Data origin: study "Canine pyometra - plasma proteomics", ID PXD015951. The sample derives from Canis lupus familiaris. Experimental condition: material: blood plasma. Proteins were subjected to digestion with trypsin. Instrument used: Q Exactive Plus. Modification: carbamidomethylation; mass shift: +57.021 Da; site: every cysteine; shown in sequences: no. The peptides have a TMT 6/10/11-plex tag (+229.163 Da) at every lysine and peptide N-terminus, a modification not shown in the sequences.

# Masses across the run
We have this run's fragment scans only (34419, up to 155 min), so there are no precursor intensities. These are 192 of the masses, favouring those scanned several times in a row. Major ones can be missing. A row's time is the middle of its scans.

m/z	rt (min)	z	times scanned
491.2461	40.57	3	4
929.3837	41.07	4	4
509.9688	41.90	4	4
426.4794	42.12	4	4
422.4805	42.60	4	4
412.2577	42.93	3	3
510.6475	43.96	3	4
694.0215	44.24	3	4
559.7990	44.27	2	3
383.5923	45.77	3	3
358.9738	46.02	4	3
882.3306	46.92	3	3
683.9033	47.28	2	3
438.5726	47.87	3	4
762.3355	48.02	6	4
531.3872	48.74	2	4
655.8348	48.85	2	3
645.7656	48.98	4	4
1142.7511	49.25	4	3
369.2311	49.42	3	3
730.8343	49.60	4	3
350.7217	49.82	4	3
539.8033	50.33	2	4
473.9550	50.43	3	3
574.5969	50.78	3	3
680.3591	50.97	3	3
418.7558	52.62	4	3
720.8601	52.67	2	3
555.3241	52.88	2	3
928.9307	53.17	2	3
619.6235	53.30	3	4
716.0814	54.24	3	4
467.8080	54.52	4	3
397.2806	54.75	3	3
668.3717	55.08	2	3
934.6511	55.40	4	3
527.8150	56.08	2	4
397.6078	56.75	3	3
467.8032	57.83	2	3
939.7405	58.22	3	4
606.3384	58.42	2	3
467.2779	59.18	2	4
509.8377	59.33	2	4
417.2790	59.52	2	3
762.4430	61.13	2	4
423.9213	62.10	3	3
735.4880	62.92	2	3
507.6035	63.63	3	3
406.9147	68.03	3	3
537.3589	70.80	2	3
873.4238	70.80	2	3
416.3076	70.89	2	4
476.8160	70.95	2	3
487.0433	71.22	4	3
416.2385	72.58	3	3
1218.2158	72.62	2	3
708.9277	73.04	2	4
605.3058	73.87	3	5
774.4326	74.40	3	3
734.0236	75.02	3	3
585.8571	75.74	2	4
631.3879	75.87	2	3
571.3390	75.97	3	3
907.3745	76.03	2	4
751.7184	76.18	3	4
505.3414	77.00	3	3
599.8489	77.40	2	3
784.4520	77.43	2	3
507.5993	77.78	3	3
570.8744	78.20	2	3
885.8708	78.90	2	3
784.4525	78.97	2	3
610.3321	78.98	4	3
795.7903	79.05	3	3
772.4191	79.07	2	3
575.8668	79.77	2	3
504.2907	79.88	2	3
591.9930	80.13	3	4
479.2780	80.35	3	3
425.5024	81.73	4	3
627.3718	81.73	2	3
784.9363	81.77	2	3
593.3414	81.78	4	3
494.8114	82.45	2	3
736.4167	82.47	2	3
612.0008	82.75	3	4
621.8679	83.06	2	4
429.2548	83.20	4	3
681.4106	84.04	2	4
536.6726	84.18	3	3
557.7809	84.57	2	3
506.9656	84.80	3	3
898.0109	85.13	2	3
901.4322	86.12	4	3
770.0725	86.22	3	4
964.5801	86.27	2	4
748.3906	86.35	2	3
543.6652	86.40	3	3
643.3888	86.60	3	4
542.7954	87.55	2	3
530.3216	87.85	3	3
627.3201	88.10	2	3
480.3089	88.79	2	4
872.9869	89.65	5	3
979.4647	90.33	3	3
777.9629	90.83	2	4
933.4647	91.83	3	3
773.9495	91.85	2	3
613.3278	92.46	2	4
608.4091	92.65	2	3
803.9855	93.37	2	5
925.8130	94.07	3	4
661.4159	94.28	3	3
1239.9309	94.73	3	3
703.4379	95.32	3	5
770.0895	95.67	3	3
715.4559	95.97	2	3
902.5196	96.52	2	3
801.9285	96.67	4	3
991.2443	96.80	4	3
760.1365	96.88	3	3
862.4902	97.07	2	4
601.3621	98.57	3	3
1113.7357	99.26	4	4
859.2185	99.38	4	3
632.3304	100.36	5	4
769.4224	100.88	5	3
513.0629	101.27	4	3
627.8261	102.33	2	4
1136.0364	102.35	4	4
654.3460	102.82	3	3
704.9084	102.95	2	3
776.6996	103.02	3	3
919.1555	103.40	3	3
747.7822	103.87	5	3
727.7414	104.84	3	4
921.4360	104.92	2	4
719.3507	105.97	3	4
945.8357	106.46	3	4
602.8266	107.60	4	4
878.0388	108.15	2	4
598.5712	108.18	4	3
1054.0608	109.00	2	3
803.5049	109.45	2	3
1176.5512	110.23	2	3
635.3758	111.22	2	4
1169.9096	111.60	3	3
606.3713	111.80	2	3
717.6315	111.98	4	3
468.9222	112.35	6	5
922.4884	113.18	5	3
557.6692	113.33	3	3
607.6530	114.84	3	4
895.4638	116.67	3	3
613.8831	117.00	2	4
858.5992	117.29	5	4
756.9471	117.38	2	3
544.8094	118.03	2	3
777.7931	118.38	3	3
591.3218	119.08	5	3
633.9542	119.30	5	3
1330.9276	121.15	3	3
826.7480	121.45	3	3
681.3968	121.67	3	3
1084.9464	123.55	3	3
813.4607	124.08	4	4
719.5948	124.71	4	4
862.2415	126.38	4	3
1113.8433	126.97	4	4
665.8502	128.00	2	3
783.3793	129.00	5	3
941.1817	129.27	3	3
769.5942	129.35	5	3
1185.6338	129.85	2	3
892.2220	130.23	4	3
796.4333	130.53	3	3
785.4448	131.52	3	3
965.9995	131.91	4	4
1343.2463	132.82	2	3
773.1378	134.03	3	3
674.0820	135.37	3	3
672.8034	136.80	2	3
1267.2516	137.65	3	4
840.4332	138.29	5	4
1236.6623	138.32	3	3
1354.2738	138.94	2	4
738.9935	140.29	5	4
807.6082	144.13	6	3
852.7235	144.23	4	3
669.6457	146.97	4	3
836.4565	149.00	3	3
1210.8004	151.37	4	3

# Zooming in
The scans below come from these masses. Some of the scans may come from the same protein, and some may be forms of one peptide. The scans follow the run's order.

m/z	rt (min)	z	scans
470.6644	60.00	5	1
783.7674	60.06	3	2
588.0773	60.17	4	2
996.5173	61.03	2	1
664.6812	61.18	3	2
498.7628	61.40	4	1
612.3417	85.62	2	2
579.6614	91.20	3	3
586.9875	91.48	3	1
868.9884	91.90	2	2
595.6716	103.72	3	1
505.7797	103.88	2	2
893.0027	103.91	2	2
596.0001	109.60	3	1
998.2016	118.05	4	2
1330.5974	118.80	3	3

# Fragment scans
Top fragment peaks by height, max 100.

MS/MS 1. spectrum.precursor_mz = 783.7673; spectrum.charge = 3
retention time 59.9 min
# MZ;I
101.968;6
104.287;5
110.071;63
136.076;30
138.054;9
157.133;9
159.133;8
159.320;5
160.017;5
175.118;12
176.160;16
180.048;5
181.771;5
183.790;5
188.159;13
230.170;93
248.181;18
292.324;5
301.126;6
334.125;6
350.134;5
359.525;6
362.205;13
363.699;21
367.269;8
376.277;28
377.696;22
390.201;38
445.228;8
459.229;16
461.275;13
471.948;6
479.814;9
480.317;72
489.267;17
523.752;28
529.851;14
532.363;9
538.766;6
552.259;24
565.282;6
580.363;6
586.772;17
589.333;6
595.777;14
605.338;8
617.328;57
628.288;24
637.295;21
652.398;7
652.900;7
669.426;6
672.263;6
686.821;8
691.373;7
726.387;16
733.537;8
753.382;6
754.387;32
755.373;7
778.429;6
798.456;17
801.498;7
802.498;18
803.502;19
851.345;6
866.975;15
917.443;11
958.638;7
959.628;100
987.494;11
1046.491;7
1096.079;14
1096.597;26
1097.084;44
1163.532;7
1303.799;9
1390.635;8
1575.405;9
Peak annotations: y1 +K 376.28 | y2 +K 733.54 | y2++ 367.27 | y4 +PE 959.63 | y4++ 480.32 | y5++ +V 529.85 | y8 +GST 1303.80 | y8++ 652.40 | y10++ +YE 798.46 | y11++ +H 866.98 | b1 +C 390.20 | b2 +V 489.27 | b3 +Q 617.33 | b4 +H 754.39 | b4++ 377.70 | b5 +Y 917.44 | b5++ 459.23 | b6 +E 1046.49 | b6++ 523.75 | b7++ +G 552.26 | b8++ +S 595.78 | b13++ 987.49 | b8-H2O++ 586.77 | b9-H2O++ 637.30 | b10-H2O++ 686.82 | a1 362.21 | a2 461.28 | a3 589.33 | a4 726.39 | YEG internal 350.13 | immonium H 110.07 | immonium Y 136.08 | cleaved tag 230.17 | y8++ isotope 652.90
Rank 1: CVQHYEGSTVPEKK (confident)
Source protein: Haptoglobin (HP, P19006)

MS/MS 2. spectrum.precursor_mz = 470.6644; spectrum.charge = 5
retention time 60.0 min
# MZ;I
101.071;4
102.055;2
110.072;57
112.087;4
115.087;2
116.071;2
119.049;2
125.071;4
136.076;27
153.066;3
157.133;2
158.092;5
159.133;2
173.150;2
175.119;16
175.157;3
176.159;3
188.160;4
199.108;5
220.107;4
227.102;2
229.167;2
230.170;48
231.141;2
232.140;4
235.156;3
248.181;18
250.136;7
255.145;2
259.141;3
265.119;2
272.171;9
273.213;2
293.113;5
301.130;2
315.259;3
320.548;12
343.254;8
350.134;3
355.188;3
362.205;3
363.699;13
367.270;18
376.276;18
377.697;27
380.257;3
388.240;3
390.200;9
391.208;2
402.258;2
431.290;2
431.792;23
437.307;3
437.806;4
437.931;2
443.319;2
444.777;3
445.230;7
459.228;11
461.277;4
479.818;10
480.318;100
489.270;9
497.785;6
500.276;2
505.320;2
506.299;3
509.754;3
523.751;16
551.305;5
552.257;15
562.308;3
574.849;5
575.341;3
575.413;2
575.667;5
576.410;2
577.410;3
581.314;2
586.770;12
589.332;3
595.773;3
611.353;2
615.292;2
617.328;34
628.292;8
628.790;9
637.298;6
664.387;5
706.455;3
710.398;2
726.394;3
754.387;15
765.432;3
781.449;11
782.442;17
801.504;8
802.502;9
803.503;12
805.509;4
The same neutral mass as scan 1, in a different charge state and at about the same time. Shared peaks include scan 1's b4++, b5++, b6++, b7++, b8++, y1, y2++ and y4++.
Peak annotations: y1 +K 376.28 | y2++ +K 367.27 | y3++ +E 431.79 | y4++ +P 480.32 | y4+++ 320.55 | b1 +C 390.20 | b2 +V 489.27 | b3 +Q 617.33 | b4 +H 754.39 | b4++ 377.70 | b5++ +Y 459.23 | b6++ +E 523.75 | b7++ +G 552.26 | b8++ +S 595.77 | b8-H2O++ 586.77 | b9-H2O++ 637.30 | a1 362.21 | a2 461.28 | a3 589.33 | a4 726.39 | PE-CO internal 199.11 | PE internal 227.10 | YE-CO internal 265.12 | YE internal 293.11 | HY internal 301.13 | YEG internal 350.13 | immonium Q 101.07 | immonium E 102.06 | immonium H 110.07 | immonium Y 136.08 | cleaved tag 230.17
Rank 1: CVQHYEGSTVPEKK (confident)
Source protein: Haptoglobin (HP, P19006)

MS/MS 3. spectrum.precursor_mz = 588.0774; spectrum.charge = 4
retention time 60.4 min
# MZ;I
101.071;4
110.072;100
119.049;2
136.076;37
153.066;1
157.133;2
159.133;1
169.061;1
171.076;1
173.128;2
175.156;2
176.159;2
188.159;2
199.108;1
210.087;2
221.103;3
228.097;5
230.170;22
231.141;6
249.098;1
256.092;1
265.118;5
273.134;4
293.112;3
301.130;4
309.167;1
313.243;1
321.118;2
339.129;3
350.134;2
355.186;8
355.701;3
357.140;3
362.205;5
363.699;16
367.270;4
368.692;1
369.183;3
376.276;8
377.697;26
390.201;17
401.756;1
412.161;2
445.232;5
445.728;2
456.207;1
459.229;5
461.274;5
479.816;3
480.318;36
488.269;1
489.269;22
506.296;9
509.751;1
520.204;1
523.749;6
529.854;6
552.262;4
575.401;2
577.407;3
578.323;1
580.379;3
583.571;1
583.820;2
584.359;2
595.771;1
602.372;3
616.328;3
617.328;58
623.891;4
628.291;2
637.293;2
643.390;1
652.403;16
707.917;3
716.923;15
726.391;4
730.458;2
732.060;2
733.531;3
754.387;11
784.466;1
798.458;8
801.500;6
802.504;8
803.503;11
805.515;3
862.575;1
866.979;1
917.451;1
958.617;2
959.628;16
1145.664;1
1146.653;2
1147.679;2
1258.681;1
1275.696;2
The same neutral mass as scan 1, in a different charge state. Shared peaks include that scan's y2, y2++, y4, y4++, y5++, y8++, y10++ and y11++.
Peak annotations: y1 +K 376.28 | y2 +K 733.53 | y2++ 367.27 | y3 +E 862.58 | y4 +P 959.63 | y4++ 480.32 | y5++ +V 529.85 | y6++ +T 580.38 | y7++ +S 623.89 | y8++ +G 652.40 | y9++ +E 716.92 | y10++ +Y 798.46 | y11++ +H 866.98 | y11+++ 578.32 | b1 +C 390.20 | b2 +V 489.27 | b3 +Q 617.33 | b4 +H 754.39 | b4++ 377.70 | b5 +Y 917.45 | b5++ 459.23 | b6++ +E 523.75 | b7++ +G 552.26 | b8++ +S 595.77 | y9-H2O++ 707.92 | b4-H2O++ 368.69 | b4-NH3++ 369.18 | b9-H2O++ 637.29 | a1 362.21 | a2 461.27 | a4 726.39 | precursor-H2O++++ 583.57 | precursor-NH3++++ 583.82 | YE-CO internal 265.12 | HY-CO internal 273.13 | YE internal 293.11 | HY internal 301.13 | YEG internal 350.13 | PEK internal 584.36 | immonium Q 101.07 | immonium H 110.07 | immonium Y 136.08 | cleaved tag 230.17
Rank 1: CVQHYEGSTVPEKK (confident)
Source protein: Haptoglobin (HP, P19006)

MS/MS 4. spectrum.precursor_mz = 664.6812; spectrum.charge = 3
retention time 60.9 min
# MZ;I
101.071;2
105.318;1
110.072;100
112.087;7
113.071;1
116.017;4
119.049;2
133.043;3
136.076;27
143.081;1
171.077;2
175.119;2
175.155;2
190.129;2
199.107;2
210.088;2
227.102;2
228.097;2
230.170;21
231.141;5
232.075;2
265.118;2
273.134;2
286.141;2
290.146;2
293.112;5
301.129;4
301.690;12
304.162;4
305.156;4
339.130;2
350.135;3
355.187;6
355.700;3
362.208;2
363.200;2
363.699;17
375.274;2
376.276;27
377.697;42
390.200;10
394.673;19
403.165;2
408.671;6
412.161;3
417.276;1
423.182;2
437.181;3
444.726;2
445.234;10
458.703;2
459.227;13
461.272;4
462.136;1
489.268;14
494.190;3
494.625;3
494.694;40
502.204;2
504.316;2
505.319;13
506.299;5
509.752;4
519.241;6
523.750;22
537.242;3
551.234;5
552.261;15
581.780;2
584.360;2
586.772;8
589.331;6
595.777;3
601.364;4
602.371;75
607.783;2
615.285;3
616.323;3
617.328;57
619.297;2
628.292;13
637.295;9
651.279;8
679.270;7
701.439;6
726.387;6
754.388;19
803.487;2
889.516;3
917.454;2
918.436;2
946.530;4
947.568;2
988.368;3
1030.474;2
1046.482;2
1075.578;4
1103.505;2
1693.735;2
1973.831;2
Compared with scan 1, this peptide measures about 357.26 Da lighter. Shared peaks include that scan's b4++, b5, b5++, b6, b6++, b7++, b8++ and y1. Moved by the same mass, divided by the ion's charge: that scan's y4 to 602.37 (y3 here), y4++ to 301.69 (y3++ here), y8 to 946.53 (y7 here).
Peak annotations: y1 +K 376.28 | y2 +E 505.32 | y3 +P 602.37 | y3++ 301.69 | y4 +V 701.44 | y6 +ST 889.52 | y7 +G 946.53 | y8 +E 1075.58 | b1 +C 390.20 | b2 +V 489.27 | b3 +Q 617.33 | b4 +H 754.39 | b4++ 377.70 | b5 +Y 917.45 | b5++ 459.23 | b6 +E 1046.48 | b6++ 523.75 | b7 +G 1103.51 | b7++ 552.26 | b8++ +S 595.78 | y3-H2O 584.36 | b8-H2O++ 586.77 | b9-H2O++ 637.30 | a1 362.21 | a2 461.27 | a3 589.33 | a4 726.39 | PE-CO internal 199.11 | PE internal 227.10 | YE-CO internal 265.12 | HY-CO internal 273.13 | YE internal 293.11 | HY internal 301.13 | YEG internal 350.14 | immonium Q 101.07 | immonium H 110.07 | immonium C(cam) 133.04 | immonium Y 136.08 | cleaved tag 230.17
Rank 1: CVQHYEGSTVPEK (confident)
Source protein: Haptoglobin (HP, P19006)

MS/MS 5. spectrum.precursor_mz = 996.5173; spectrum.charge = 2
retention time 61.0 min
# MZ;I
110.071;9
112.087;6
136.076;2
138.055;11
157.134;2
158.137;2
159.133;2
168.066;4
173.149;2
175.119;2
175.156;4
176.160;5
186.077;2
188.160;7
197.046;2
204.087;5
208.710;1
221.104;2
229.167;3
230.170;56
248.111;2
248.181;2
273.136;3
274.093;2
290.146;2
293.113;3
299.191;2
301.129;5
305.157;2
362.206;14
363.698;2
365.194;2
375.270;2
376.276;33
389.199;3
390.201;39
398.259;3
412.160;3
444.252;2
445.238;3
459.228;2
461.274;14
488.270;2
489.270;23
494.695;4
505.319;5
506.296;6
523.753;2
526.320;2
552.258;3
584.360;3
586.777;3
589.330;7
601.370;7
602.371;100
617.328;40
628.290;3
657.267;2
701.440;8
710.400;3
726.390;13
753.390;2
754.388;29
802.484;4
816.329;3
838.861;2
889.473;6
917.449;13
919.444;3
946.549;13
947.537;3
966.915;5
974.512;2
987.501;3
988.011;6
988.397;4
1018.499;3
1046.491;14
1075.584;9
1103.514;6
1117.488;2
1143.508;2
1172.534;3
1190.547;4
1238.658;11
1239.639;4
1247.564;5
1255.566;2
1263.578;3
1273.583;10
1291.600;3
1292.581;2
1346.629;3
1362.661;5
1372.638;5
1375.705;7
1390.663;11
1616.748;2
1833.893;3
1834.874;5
The same neutral mass as scan 4, in a different charge state and at about the same time. Recurring here: scan 4's b7, b7++, y1, y2, y3, y4, y7 and y8.
Peak annotations: y1 +K 376.28 | y2 +E 505.32 | y3 +P 602.37 | y4 +V 701.44 | y5 +T 802.48 | y7 +GS 946.55 | y8 +E 1075.58 | y9 +Y 1238.66 | y10 +H 1375.71 | b1 +C 390.20 | b2 +V 489.27 | b3 +Q 617.33 | b4 +H 754.39 | b5 +Y 917.45 | b6 +E 1046.49 | b6++ 523.75 | b7 +G 1103.51 | b7++ 552.26 | b8 +S 1190.55 | b9 +T 1291.60 | b10 +V 1390.66 | b12 +PE 1616.75 | y3-H2O 584.36 | b8-H2O 1172.53 | b8-H2O++ 586.78 | b9-H2O 1273.58 | a1 362.21 | a2 461.27 | a3 589.33 | a4 726.39 | a6 1018.50 | a10 1362.66 | precursor-NH3++ 988.01 | HY-CO internal 273.14 | YE internal 293.11 | HY internal 301.13 | VQH internal 365.19 | immonium H 110.07 | immonium Y 136.08 | cleaved tag 230.17
Rank 1: CVQHYEGSTVPEK (confident)
Source protein: Haptoglobin (HP, P19006)

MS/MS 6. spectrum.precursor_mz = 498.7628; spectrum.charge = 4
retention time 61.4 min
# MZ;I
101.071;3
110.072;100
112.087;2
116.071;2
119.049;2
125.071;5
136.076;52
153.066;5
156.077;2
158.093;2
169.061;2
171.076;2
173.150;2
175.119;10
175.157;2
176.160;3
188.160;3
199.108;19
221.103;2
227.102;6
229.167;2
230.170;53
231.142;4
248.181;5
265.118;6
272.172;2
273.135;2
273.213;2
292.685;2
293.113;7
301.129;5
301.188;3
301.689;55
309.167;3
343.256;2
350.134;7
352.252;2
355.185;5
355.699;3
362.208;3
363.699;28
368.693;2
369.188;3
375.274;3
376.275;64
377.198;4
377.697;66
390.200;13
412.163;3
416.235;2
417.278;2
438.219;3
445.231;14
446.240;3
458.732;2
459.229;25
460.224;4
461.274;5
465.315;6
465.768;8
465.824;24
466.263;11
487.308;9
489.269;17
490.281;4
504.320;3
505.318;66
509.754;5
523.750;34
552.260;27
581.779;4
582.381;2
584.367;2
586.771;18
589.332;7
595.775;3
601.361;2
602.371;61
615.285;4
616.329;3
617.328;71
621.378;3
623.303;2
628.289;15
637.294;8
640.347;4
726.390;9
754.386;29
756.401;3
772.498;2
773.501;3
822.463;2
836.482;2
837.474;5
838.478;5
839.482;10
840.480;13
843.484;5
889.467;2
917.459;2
Same neutral mass as scan 4, in a different charge state and at about the same time. The peaks in common include scan 4's b5++, b6++, b7++, b8++, y1, y2, y3 and y3++.
Peak annotations: y1 +K 376.28 | y2 +E 505.32 | y3 +P 602.37 | y3++ 301.69 | b1 +C 390.20 | b2 +V 489.27 | b3 +Q 617.33 | b4 +H 754.39 | b4++ 377.70 | b5++ +Y 459.23 | b6++ +E 523.75 | b7++ +G 552.26 | b8++ +S 595.78 | y2-H2O 487.31 | y3-H2O++ 292.69 | b4-H2O++ 368.69 | b8-H2O++ 586.77 | b9-H2O++ 637.29 | a1 362.21 | a2 461.27 | a3 589.33 | a4 726.39 | PE-CO internal 199.11 | PE internal 227.10 | YE-CO internal 265.12 | HY-CO internal 273.14 | YE internal 293.11 | HY internal 301.13 | YEG internal 350.13 | immonium Q 101.07 | immonium H 110.07 | immonium Y 136.08 | cleaved tag 230.17
Rank 1: CVQHYEGSTVPEK (confident)
Source protein: Haptoglobin (HP, P19006)

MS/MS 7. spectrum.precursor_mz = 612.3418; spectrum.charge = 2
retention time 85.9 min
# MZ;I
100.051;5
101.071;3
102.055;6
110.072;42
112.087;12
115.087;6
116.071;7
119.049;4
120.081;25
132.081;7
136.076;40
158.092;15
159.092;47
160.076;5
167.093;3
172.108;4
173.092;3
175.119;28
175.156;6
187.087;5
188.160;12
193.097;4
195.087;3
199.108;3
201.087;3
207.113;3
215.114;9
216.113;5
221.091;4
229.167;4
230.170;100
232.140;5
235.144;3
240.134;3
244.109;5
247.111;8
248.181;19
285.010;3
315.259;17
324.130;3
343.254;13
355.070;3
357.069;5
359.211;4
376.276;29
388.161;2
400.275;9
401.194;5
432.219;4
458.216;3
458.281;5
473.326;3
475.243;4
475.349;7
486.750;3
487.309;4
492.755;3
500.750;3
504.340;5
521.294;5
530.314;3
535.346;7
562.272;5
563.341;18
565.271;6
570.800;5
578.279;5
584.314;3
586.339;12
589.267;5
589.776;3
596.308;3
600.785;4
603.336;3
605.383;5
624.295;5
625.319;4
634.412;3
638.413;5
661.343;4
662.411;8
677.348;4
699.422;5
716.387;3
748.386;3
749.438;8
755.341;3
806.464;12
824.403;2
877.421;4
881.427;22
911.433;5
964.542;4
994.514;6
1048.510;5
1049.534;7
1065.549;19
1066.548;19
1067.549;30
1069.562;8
Peak annotations: y1 +R 175.12 | y2 +G 232.14 | y4 +GW 475.24 | y5 +S 562.27 | y6 +V 661.34 | y7 +Y 824.40 | y8 +G 881.43 | b1 +I 343.25 | b2 +G 400.28 | b3 +Y 563.34 | b4 +V 662.41 | b5 +S 749.44 | b6 +G 806.46 | y1-NH3 158.09 | y2-NH3 215.11 | y3-NH3 401.19 | y4-NH3 458.22 | a1 315.26 | a3 535.35 | a4 634.41 | precursor-H2O++ 603.34 | SGWG internal 388.16 | immonium R-NH3 112.09 | immonium Y 136.08 | immonium W 159.09 | cleaved tag 230.17
Rank 1: IGYVSGWGR (confident)
Source protein: Haptoglobin (HP, P19006)

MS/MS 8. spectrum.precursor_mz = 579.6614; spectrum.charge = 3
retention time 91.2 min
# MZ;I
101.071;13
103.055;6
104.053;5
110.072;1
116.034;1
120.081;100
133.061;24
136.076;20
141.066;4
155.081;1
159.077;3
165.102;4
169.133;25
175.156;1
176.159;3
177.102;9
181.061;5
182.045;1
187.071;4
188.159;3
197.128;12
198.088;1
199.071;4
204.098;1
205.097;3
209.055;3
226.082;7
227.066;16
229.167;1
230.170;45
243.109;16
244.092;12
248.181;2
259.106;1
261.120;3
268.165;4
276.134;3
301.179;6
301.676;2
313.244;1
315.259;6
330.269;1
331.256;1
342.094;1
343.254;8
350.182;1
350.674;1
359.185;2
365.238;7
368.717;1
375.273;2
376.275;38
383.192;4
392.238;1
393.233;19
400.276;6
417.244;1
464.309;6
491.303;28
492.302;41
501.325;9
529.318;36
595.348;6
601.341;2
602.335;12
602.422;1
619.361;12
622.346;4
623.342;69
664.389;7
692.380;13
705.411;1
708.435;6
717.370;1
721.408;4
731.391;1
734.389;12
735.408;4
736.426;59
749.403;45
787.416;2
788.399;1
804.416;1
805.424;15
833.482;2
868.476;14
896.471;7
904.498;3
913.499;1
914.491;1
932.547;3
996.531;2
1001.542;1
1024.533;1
Peak annotations: y1 +K 376.28 | y2 +D 491.30 | y3 +Q 619.36 | y4 +D 734.39 | y5 +A 805.42 | y6 +V 904.50 | y7 +P 1001.54 | b1 +Y 393.23 | b2 +V 492.30 | b3 +M 623.34 | b4 +L 736.43 | b5 +P 833.48 | b6 +V 932.55 | y3-NH3 602.34 | y3-H2O++ 301.18 | y4-NH3++ 359.19 | y5-H2O 787.42 | y5-NH3 788.40 | a1 365.24 | a2 464.31 | a3 595.35 | a4 708.44 | AD-CO internal 159.08 | PV-CO internal 169.13 | AD internal 187.07 | PV internal 197.13 | DQ internal 244.09 | PVA internal 268.17 | PVAD internal 383.19 | immonium Q 101.07 | immonium M 104.05 | immonium Y 136.08 | cleaved tag 230.17
Rank 1: YVMLPVADQDK (confident)
Source protein: Haptoglobin (HP, P19006)

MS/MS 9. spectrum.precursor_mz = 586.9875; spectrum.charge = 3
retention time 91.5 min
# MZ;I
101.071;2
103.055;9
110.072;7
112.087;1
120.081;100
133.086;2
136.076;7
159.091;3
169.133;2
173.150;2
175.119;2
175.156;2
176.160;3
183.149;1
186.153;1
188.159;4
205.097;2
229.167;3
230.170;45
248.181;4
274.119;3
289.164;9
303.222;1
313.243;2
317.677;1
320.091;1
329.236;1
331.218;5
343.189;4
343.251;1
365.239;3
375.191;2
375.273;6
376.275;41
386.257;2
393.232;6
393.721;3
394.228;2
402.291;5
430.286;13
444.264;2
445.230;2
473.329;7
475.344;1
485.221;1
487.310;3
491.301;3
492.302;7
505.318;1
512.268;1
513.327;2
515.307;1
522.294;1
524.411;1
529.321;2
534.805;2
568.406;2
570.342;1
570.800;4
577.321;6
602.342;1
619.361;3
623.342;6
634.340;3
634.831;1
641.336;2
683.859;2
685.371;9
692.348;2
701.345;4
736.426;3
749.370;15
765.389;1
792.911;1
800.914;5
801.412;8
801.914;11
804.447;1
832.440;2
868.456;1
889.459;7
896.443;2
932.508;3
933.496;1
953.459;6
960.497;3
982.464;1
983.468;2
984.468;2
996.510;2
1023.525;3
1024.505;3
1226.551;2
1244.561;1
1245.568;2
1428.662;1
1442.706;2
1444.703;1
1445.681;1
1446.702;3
Relative to scan 8, the neutral mass is about 21.98 Da heavier. Shared peaks include scan 8's b1, b2, b3, b4, y1, y2 and y3. Moved by the same mass: that scan's y7 to 1023.53.
Peak annotations: y1 +K 376.28 | y2 +D 491.30 | y3 +Q 619.36 | y7 1023.53 | y7++ 512.27 | y10++ +VML 683.86 | b1 +Y 393.23 | b2 +V 492.30 | b3 +M 623.34 | b4 +L 736.43 | y3-NH3 602.34 | a1 365.24 | immonium Q 101.07 | immonium Y 136.08 | cleaved tag 230.17
Rank 1: YVMLPVADQDK plus a sodium ion in place of a proton (+21.982 Da), site not determined (fairly confident)
Source protein: Haptoglobin (HP, P19006)

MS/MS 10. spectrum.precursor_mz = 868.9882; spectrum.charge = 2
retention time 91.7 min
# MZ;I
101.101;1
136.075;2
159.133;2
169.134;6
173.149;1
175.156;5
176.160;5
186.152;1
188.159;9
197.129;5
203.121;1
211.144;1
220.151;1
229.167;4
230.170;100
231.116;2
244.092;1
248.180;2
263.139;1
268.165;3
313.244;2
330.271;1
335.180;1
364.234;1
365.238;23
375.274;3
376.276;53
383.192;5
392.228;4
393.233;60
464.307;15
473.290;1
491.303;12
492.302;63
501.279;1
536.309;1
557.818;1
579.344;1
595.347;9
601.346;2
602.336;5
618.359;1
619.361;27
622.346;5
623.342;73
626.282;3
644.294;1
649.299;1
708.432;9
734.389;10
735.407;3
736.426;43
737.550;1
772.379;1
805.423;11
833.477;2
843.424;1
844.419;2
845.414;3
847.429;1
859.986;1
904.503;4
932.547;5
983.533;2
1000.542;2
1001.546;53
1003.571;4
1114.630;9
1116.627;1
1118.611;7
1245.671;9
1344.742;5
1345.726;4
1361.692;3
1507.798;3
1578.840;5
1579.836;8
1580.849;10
The same neutral mass as scan 8, in a different charge state and at about the same time. The peaks in common include scan 8's b5, b6, y1, y2, y3, y4, y5 and y7.
Peak annotations: y1 +K 376.28 | y2 +D 491.30 | y3 +Q 619.36 | y4 +D 734.39 | y5 +A 805.42 | y7 +PV 1001.55 | y7++ 501.28 | y8 +L 1114.63 | y8++ 557.82 | y9 +M 1245.67 | y10 +V 1344.74 | b1 +Y 393.23 | b2 +V 492.30 | b3 +M 623.34 | b4 +L 736.43 | b5 +P 833.48 | b6 +V 932.55 | b8 +AD 1118.61 | b10 +QD 1361.69 | y2-H2O 473.29 | y3-H2O 601.35 | y3-NH3 602.34 | y7-H2O 983.53 | a1 365.24 | a2 464.31 | a3 595.35 | a4 708.43 | precursor-H2O++ 859.99 | PV-CO internal 169.13 | PV internal 197.13 | VM-CO internal 203.12 | LP internal 211.14 | VM internal 231.12 | DQ internal 244.09 | PVA internal 268.17 | PVAD internal 383.19 | PVADQD internal 626.28 | immonium Y 136.08 | cleaved tag 230.17
Rank 1: YVMLPVADQDK (confident)
Source protein: Haptoglobin (HP, P19006)

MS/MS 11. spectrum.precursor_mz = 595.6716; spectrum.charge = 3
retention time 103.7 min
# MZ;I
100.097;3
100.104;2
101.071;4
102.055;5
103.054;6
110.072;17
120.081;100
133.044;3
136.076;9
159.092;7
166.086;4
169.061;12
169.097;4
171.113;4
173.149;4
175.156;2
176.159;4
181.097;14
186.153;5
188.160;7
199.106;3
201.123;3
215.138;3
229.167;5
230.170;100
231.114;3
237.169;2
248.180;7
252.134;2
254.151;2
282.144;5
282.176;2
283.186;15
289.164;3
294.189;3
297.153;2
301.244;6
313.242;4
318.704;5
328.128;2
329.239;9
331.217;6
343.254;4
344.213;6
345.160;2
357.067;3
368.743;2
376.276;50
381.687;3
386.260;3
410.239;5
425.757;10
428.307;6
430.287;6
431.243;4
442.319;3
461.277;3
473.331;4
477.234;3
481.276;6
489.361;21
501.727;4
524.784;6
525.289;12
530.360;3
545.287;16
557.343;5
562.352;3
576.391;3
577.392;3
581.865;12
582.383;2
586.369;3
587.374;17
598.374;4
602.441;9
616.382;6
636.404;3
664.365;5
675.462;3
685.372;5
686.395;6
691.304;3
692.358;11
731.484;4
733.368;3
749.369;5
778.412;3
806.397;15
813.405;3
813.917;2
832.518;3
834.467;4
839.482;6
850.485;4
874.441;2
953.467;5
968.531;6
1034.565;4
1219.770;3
Peak annotations: y1 +K 376.28 | y2 +L 489.36 | y3 +L 602.44 | y4 +E 731.48 | y5 +T 832.52 | b1 +N 344.21 | b2 +S 431.24 | b3 +N 545.29 | b4 +F 692.36 | b5 +N 806.40 | b6 +F 953.47 | immonium E 102.06 | immonium F 120.08 | cleaved tag 230.17
Rank 1: NSNFNFTELLK (confident)
Source protein: Haptoglobin (HP, P19006)

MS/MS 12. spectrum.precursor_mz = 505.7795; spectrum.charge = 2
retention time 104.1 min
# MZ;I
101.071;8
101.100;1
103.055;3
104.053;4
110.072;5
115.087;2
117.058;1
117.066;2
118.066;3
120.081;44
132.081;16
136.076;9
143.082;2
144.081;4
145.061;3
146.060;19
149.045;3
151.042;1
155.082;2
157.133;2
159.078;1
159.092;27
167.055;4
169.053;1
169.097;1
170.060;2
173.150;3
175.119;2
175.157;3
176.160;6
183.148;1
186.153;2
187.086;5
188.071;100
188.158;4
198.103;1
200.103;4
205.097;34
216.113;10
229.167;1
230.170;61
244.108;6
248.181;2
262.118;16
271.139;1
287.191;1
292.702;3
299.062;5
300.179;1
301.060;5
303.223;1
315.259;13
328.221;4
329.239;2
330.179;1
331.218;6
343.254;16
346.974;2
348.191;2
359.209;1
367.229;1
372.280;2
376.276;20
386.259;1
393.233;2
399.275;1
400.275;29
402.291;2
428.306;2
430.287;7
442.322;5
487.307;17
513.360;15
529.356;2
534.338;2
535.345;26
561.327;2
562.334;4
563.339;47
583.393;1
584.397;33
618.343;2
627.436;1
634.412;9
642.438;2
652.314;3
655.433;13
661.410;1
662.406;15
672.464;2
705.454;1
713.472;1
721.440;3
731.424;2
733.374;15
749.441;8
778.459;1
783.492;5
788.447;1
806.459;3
Compared with scan 7, the neutral mass is about 213.12 Da lighter. Shared peaks include scan 7's b1, b2, b3, b4, b5 and b6. Moved by the same mass: that scan's y4 to 262.12 (y2 here).
Peak annotations: y1 +W 205.10 | y2 +G 262.12 | b1 +I 343.25 | b2 +G 400.28 | b3 +Y 563.34 | b4 +V 662.41 | b5 +S 749.44 | b6 +G 806.46 | y1-H2O 187.09 | y2-H2O 244.11 | b5-H2O 731.42 | b6-H2O 788.45 | a1 315.26 | a2 372.28 | a3 535.35 | a4 634.41 | a5 721.44 | immonium Y 136.08 | immonium W 159.09 | cleaved tag 230.17
Rank 1: IGYVSGW (confident)
Source protein: Haptoglobin (HP, P19006)

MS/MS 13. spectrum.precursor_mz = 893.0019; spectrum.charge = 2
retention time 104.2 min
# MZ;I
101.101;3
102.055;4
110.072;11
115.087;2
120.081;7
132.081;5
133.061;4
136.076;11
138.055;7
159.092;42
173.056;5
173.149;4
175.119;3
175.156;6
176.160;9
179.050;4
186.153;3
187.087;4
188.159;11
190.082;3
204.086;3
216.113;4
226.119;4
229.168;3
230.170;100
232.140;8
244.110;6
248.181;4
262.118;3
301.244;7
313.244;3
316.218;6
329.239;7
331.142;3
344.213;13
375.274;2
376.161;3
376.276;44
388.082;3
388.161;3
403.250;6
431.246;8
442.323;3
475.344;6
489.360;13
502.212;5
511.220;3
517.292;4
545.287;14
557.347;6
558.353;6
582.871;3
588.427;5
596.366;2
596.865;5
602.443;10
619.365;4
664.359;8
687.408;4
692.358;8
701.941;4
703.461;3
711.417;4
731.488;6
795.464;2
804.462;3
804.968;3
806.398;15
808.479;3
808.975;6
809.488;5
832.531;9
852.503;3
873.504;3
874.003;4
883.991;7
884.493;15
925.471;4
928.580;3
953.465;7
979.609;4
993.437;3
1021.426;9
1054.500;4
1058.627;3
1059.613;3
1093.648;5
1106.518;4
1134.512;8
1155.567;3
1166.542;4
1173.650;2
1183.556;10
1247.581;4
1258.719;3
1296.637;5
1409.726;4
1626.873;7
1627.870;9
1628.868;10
Same neutral mass as scan 11, in a different charge state and at about the same time. Shared peaks include scan 11's b4, b5, b6, y1, y2, y3, y4 and y5.
Peak annotations: y1 +K 376.28 | y2 +L 489.36 | y3 +L 602.44 | y4 +E 731.49 | y5 +T 832.53 | y6 +F 979.61 | y7 +N 1093.65 | b1 +N 344.21 | b2 +S 431.25 | b3 +N 545.29 | b4 +F 692.36 | b5 +N 806.40 | b6 +F 953.47 | b8 +TE 1183.56 | b9 +L 1296.64 | b10 +L 1409.73 | b8-NH3 1166.54 | a1 316.22 | a2 403.25 | a3 517.29 | a4 664.36 | a6 925.47 | a8 1155.57 | precursor-H2O++ 883.99 | precursor-NH3++ 884.49 | NFN internal 376.16 | immonium E 102.06 | immonium F 120.08 | cleaved tag 230.17
Rank 1: NSNFNFTELLK (confident)
Source protein: Haptoglobin (HP, P19006)

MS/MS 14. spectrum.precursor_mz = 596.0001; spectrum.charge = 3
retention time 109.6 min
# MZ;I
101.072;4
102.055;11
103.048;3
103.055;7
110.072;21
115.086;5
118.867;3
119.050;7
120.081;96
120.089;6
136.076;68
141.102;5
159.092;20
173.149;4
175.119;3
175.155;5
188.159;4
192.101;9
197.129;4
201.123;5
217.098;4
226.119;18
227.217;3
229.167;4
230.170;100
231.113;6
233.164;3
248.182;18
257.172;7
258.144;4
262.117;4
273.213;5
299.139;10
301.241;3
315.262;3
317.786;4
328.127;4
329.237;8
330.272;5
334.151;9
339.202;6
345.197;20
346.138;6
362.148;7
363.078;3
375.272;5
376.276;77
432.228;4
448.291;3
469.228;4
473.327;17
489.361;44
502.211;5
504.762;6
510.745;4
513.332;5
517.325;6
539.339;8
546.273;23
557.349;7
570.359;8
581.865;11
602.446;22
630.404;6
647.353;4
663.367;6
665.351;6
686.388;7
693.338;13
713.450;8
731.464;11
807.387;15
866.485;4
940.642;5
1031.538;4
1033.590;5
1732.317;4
Against scan 11, this peptide measures about 0.99 Da heavier. Recurring here: scan 11's y1, y2 and y3. Moved by the same mass: scan 11's b1 to 345.20, b2 to 432.23, b3 to 546.27, b4 to 693.34, b5 to 807.39.
Peak annotations: y1 +K 376.28 | y2 +L 489.36 | y3 +L 602.45 | b1 +N(+0.98) 345.20 | b2 +S 432.23 | b3 +N 546.27 | b4 +F 693.34 | b5 +N 807.39 | a4 665.35 | immonium E 102.06 | immonium F 120.08 | cleaved tag 230.17
Rank 1: N(+0.98)SNFNFTELLK (confident)
Source protein: Haptoglobin (HP, P19006)

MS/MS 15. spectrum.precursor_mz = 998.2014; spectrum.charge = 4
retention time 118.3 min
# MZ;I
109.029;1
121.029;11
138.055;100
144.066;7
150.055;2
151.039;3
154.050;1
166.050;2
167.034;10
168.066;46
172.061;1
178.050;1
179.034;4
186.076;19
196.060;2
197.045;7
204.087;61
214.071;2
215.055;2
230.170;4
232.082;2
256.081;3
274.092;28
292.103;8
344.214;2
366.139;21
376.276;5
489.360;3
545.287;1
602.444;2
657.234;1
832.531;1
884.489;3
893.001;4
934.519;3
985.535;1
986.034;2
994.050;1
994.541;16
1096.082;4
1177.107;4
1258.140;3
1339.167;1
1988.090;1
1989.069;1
Peak annotations: y1 +K 376.28 | y2 +L 489.36 | y3 +L 602.44 | y5 +TE 832.53 | b1 +N 344.21 | b3 +SN 545.29 | HexNAc fragment 138.06 | HexNAc fragment 144.07 | HexNAc-2H2O 168.07 | HexNAc-H2O 186.08 | HexNAc 204.09 | NeuAc-H2O 274.09 | NeuAc 292.10 | HexHexNAc 366.14 | HexHexNAcNeuAc 657.23 | Y0++ 893.00 | Y1++ 994.54 | Y2++ 1096.08 | Y3++ 1177.11 | Y4++ 1258.14 | Y5++ 1339.17 | Y1 1988.09 | cleaved tag 230.17
Rank 1: NSNFN(+2204.77)FTELLK (fairly confident)
Source protein: Haptoglobin (HP, P19006)

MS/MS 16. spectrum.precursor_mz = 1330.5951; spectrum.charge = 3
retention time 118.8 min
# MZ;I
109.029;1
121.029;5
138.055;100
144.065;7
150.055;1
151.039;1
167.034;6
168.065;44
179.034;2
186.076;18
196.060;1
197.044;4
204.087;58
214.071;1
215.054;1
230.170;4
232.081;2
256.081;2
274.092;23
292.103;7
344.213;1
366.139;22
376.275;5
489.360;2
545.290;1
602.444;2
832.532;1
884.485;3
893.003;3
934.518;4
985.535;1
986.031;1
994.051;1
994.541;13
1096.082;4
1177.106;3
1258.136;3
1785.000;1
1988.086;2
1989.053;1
Peak annotations: y1 +K 376.28 | y2 +L 489.36 | y3 +L 602.44 | y5 +TE 832.53 | b1 +N 344.21 | b3 +SN 545.29 | HexNAc fragment 138.06 | HexNAc fragment 144.07 | HexNAc-2H2O 168.07 | HexNAc-H2O 186.08 | HexNAc 204.09 | NeuAc-H2O 274.09 | NeuAc 292.10 | HexHexNAc 366.14 | Y0++ 893.00 | Y1++ 994.54 | Y2++ 1096.08 | Y3++ 1177.11 | Y4++ 1258.14 | Y0 1785.00 | Y1 1988.09 | cleaved tag 230.17
Rank 1: NSNFN(+2204.77)FTELLK (fairly confident)
Source protein: Haptoglobin (HP, P19006)

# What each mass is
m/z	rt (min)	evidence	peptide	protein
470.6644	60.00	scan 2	CVQHYEGSTVPEKK	HP
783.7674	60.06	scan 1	CVQHYEGSTVPEKK	HP
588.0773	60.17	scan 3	CVQHYEGSTVPEKK	HP
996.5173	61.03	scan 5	CVQHYEGSTVPEK	HP
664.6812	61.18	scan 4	CVQHYEGSTVPEK	HP
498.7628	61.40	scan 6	CVQHYEGSTVPEK	HP
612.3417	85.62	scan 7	IGYVSGWGR	HP
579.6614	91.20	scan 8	YVMLPVADQDK	HP
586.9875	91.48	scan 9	YVMLPVADQDK plus a sodium ion in place of a proton (+21.982 Da), site not determined	HP
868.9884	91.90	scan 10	YVMLPVADQDK	HP
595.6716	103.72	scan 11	NSNFNFTELLK	HP
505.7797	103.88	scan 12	IGYVSGW	HP
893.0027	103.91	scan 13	NSNFNFTELLK	HP
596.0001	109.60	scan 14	N(+0.98)SNFNFTELLK	HP
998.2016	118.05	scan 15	NSNFN(+2204.77)FTELLK	HP
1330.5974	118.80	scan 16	NSNFN(+2204.77)FTELLK	HP

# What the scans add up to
- Scans 1, 2, 3, 4, 5, 6, 7, 8, 9, 10, 11, 12, 13, 14, 15 and 16: 6 peptides of Haptoglobin (HP, P19006). These scans cover residues 201-245 of its 329 residues.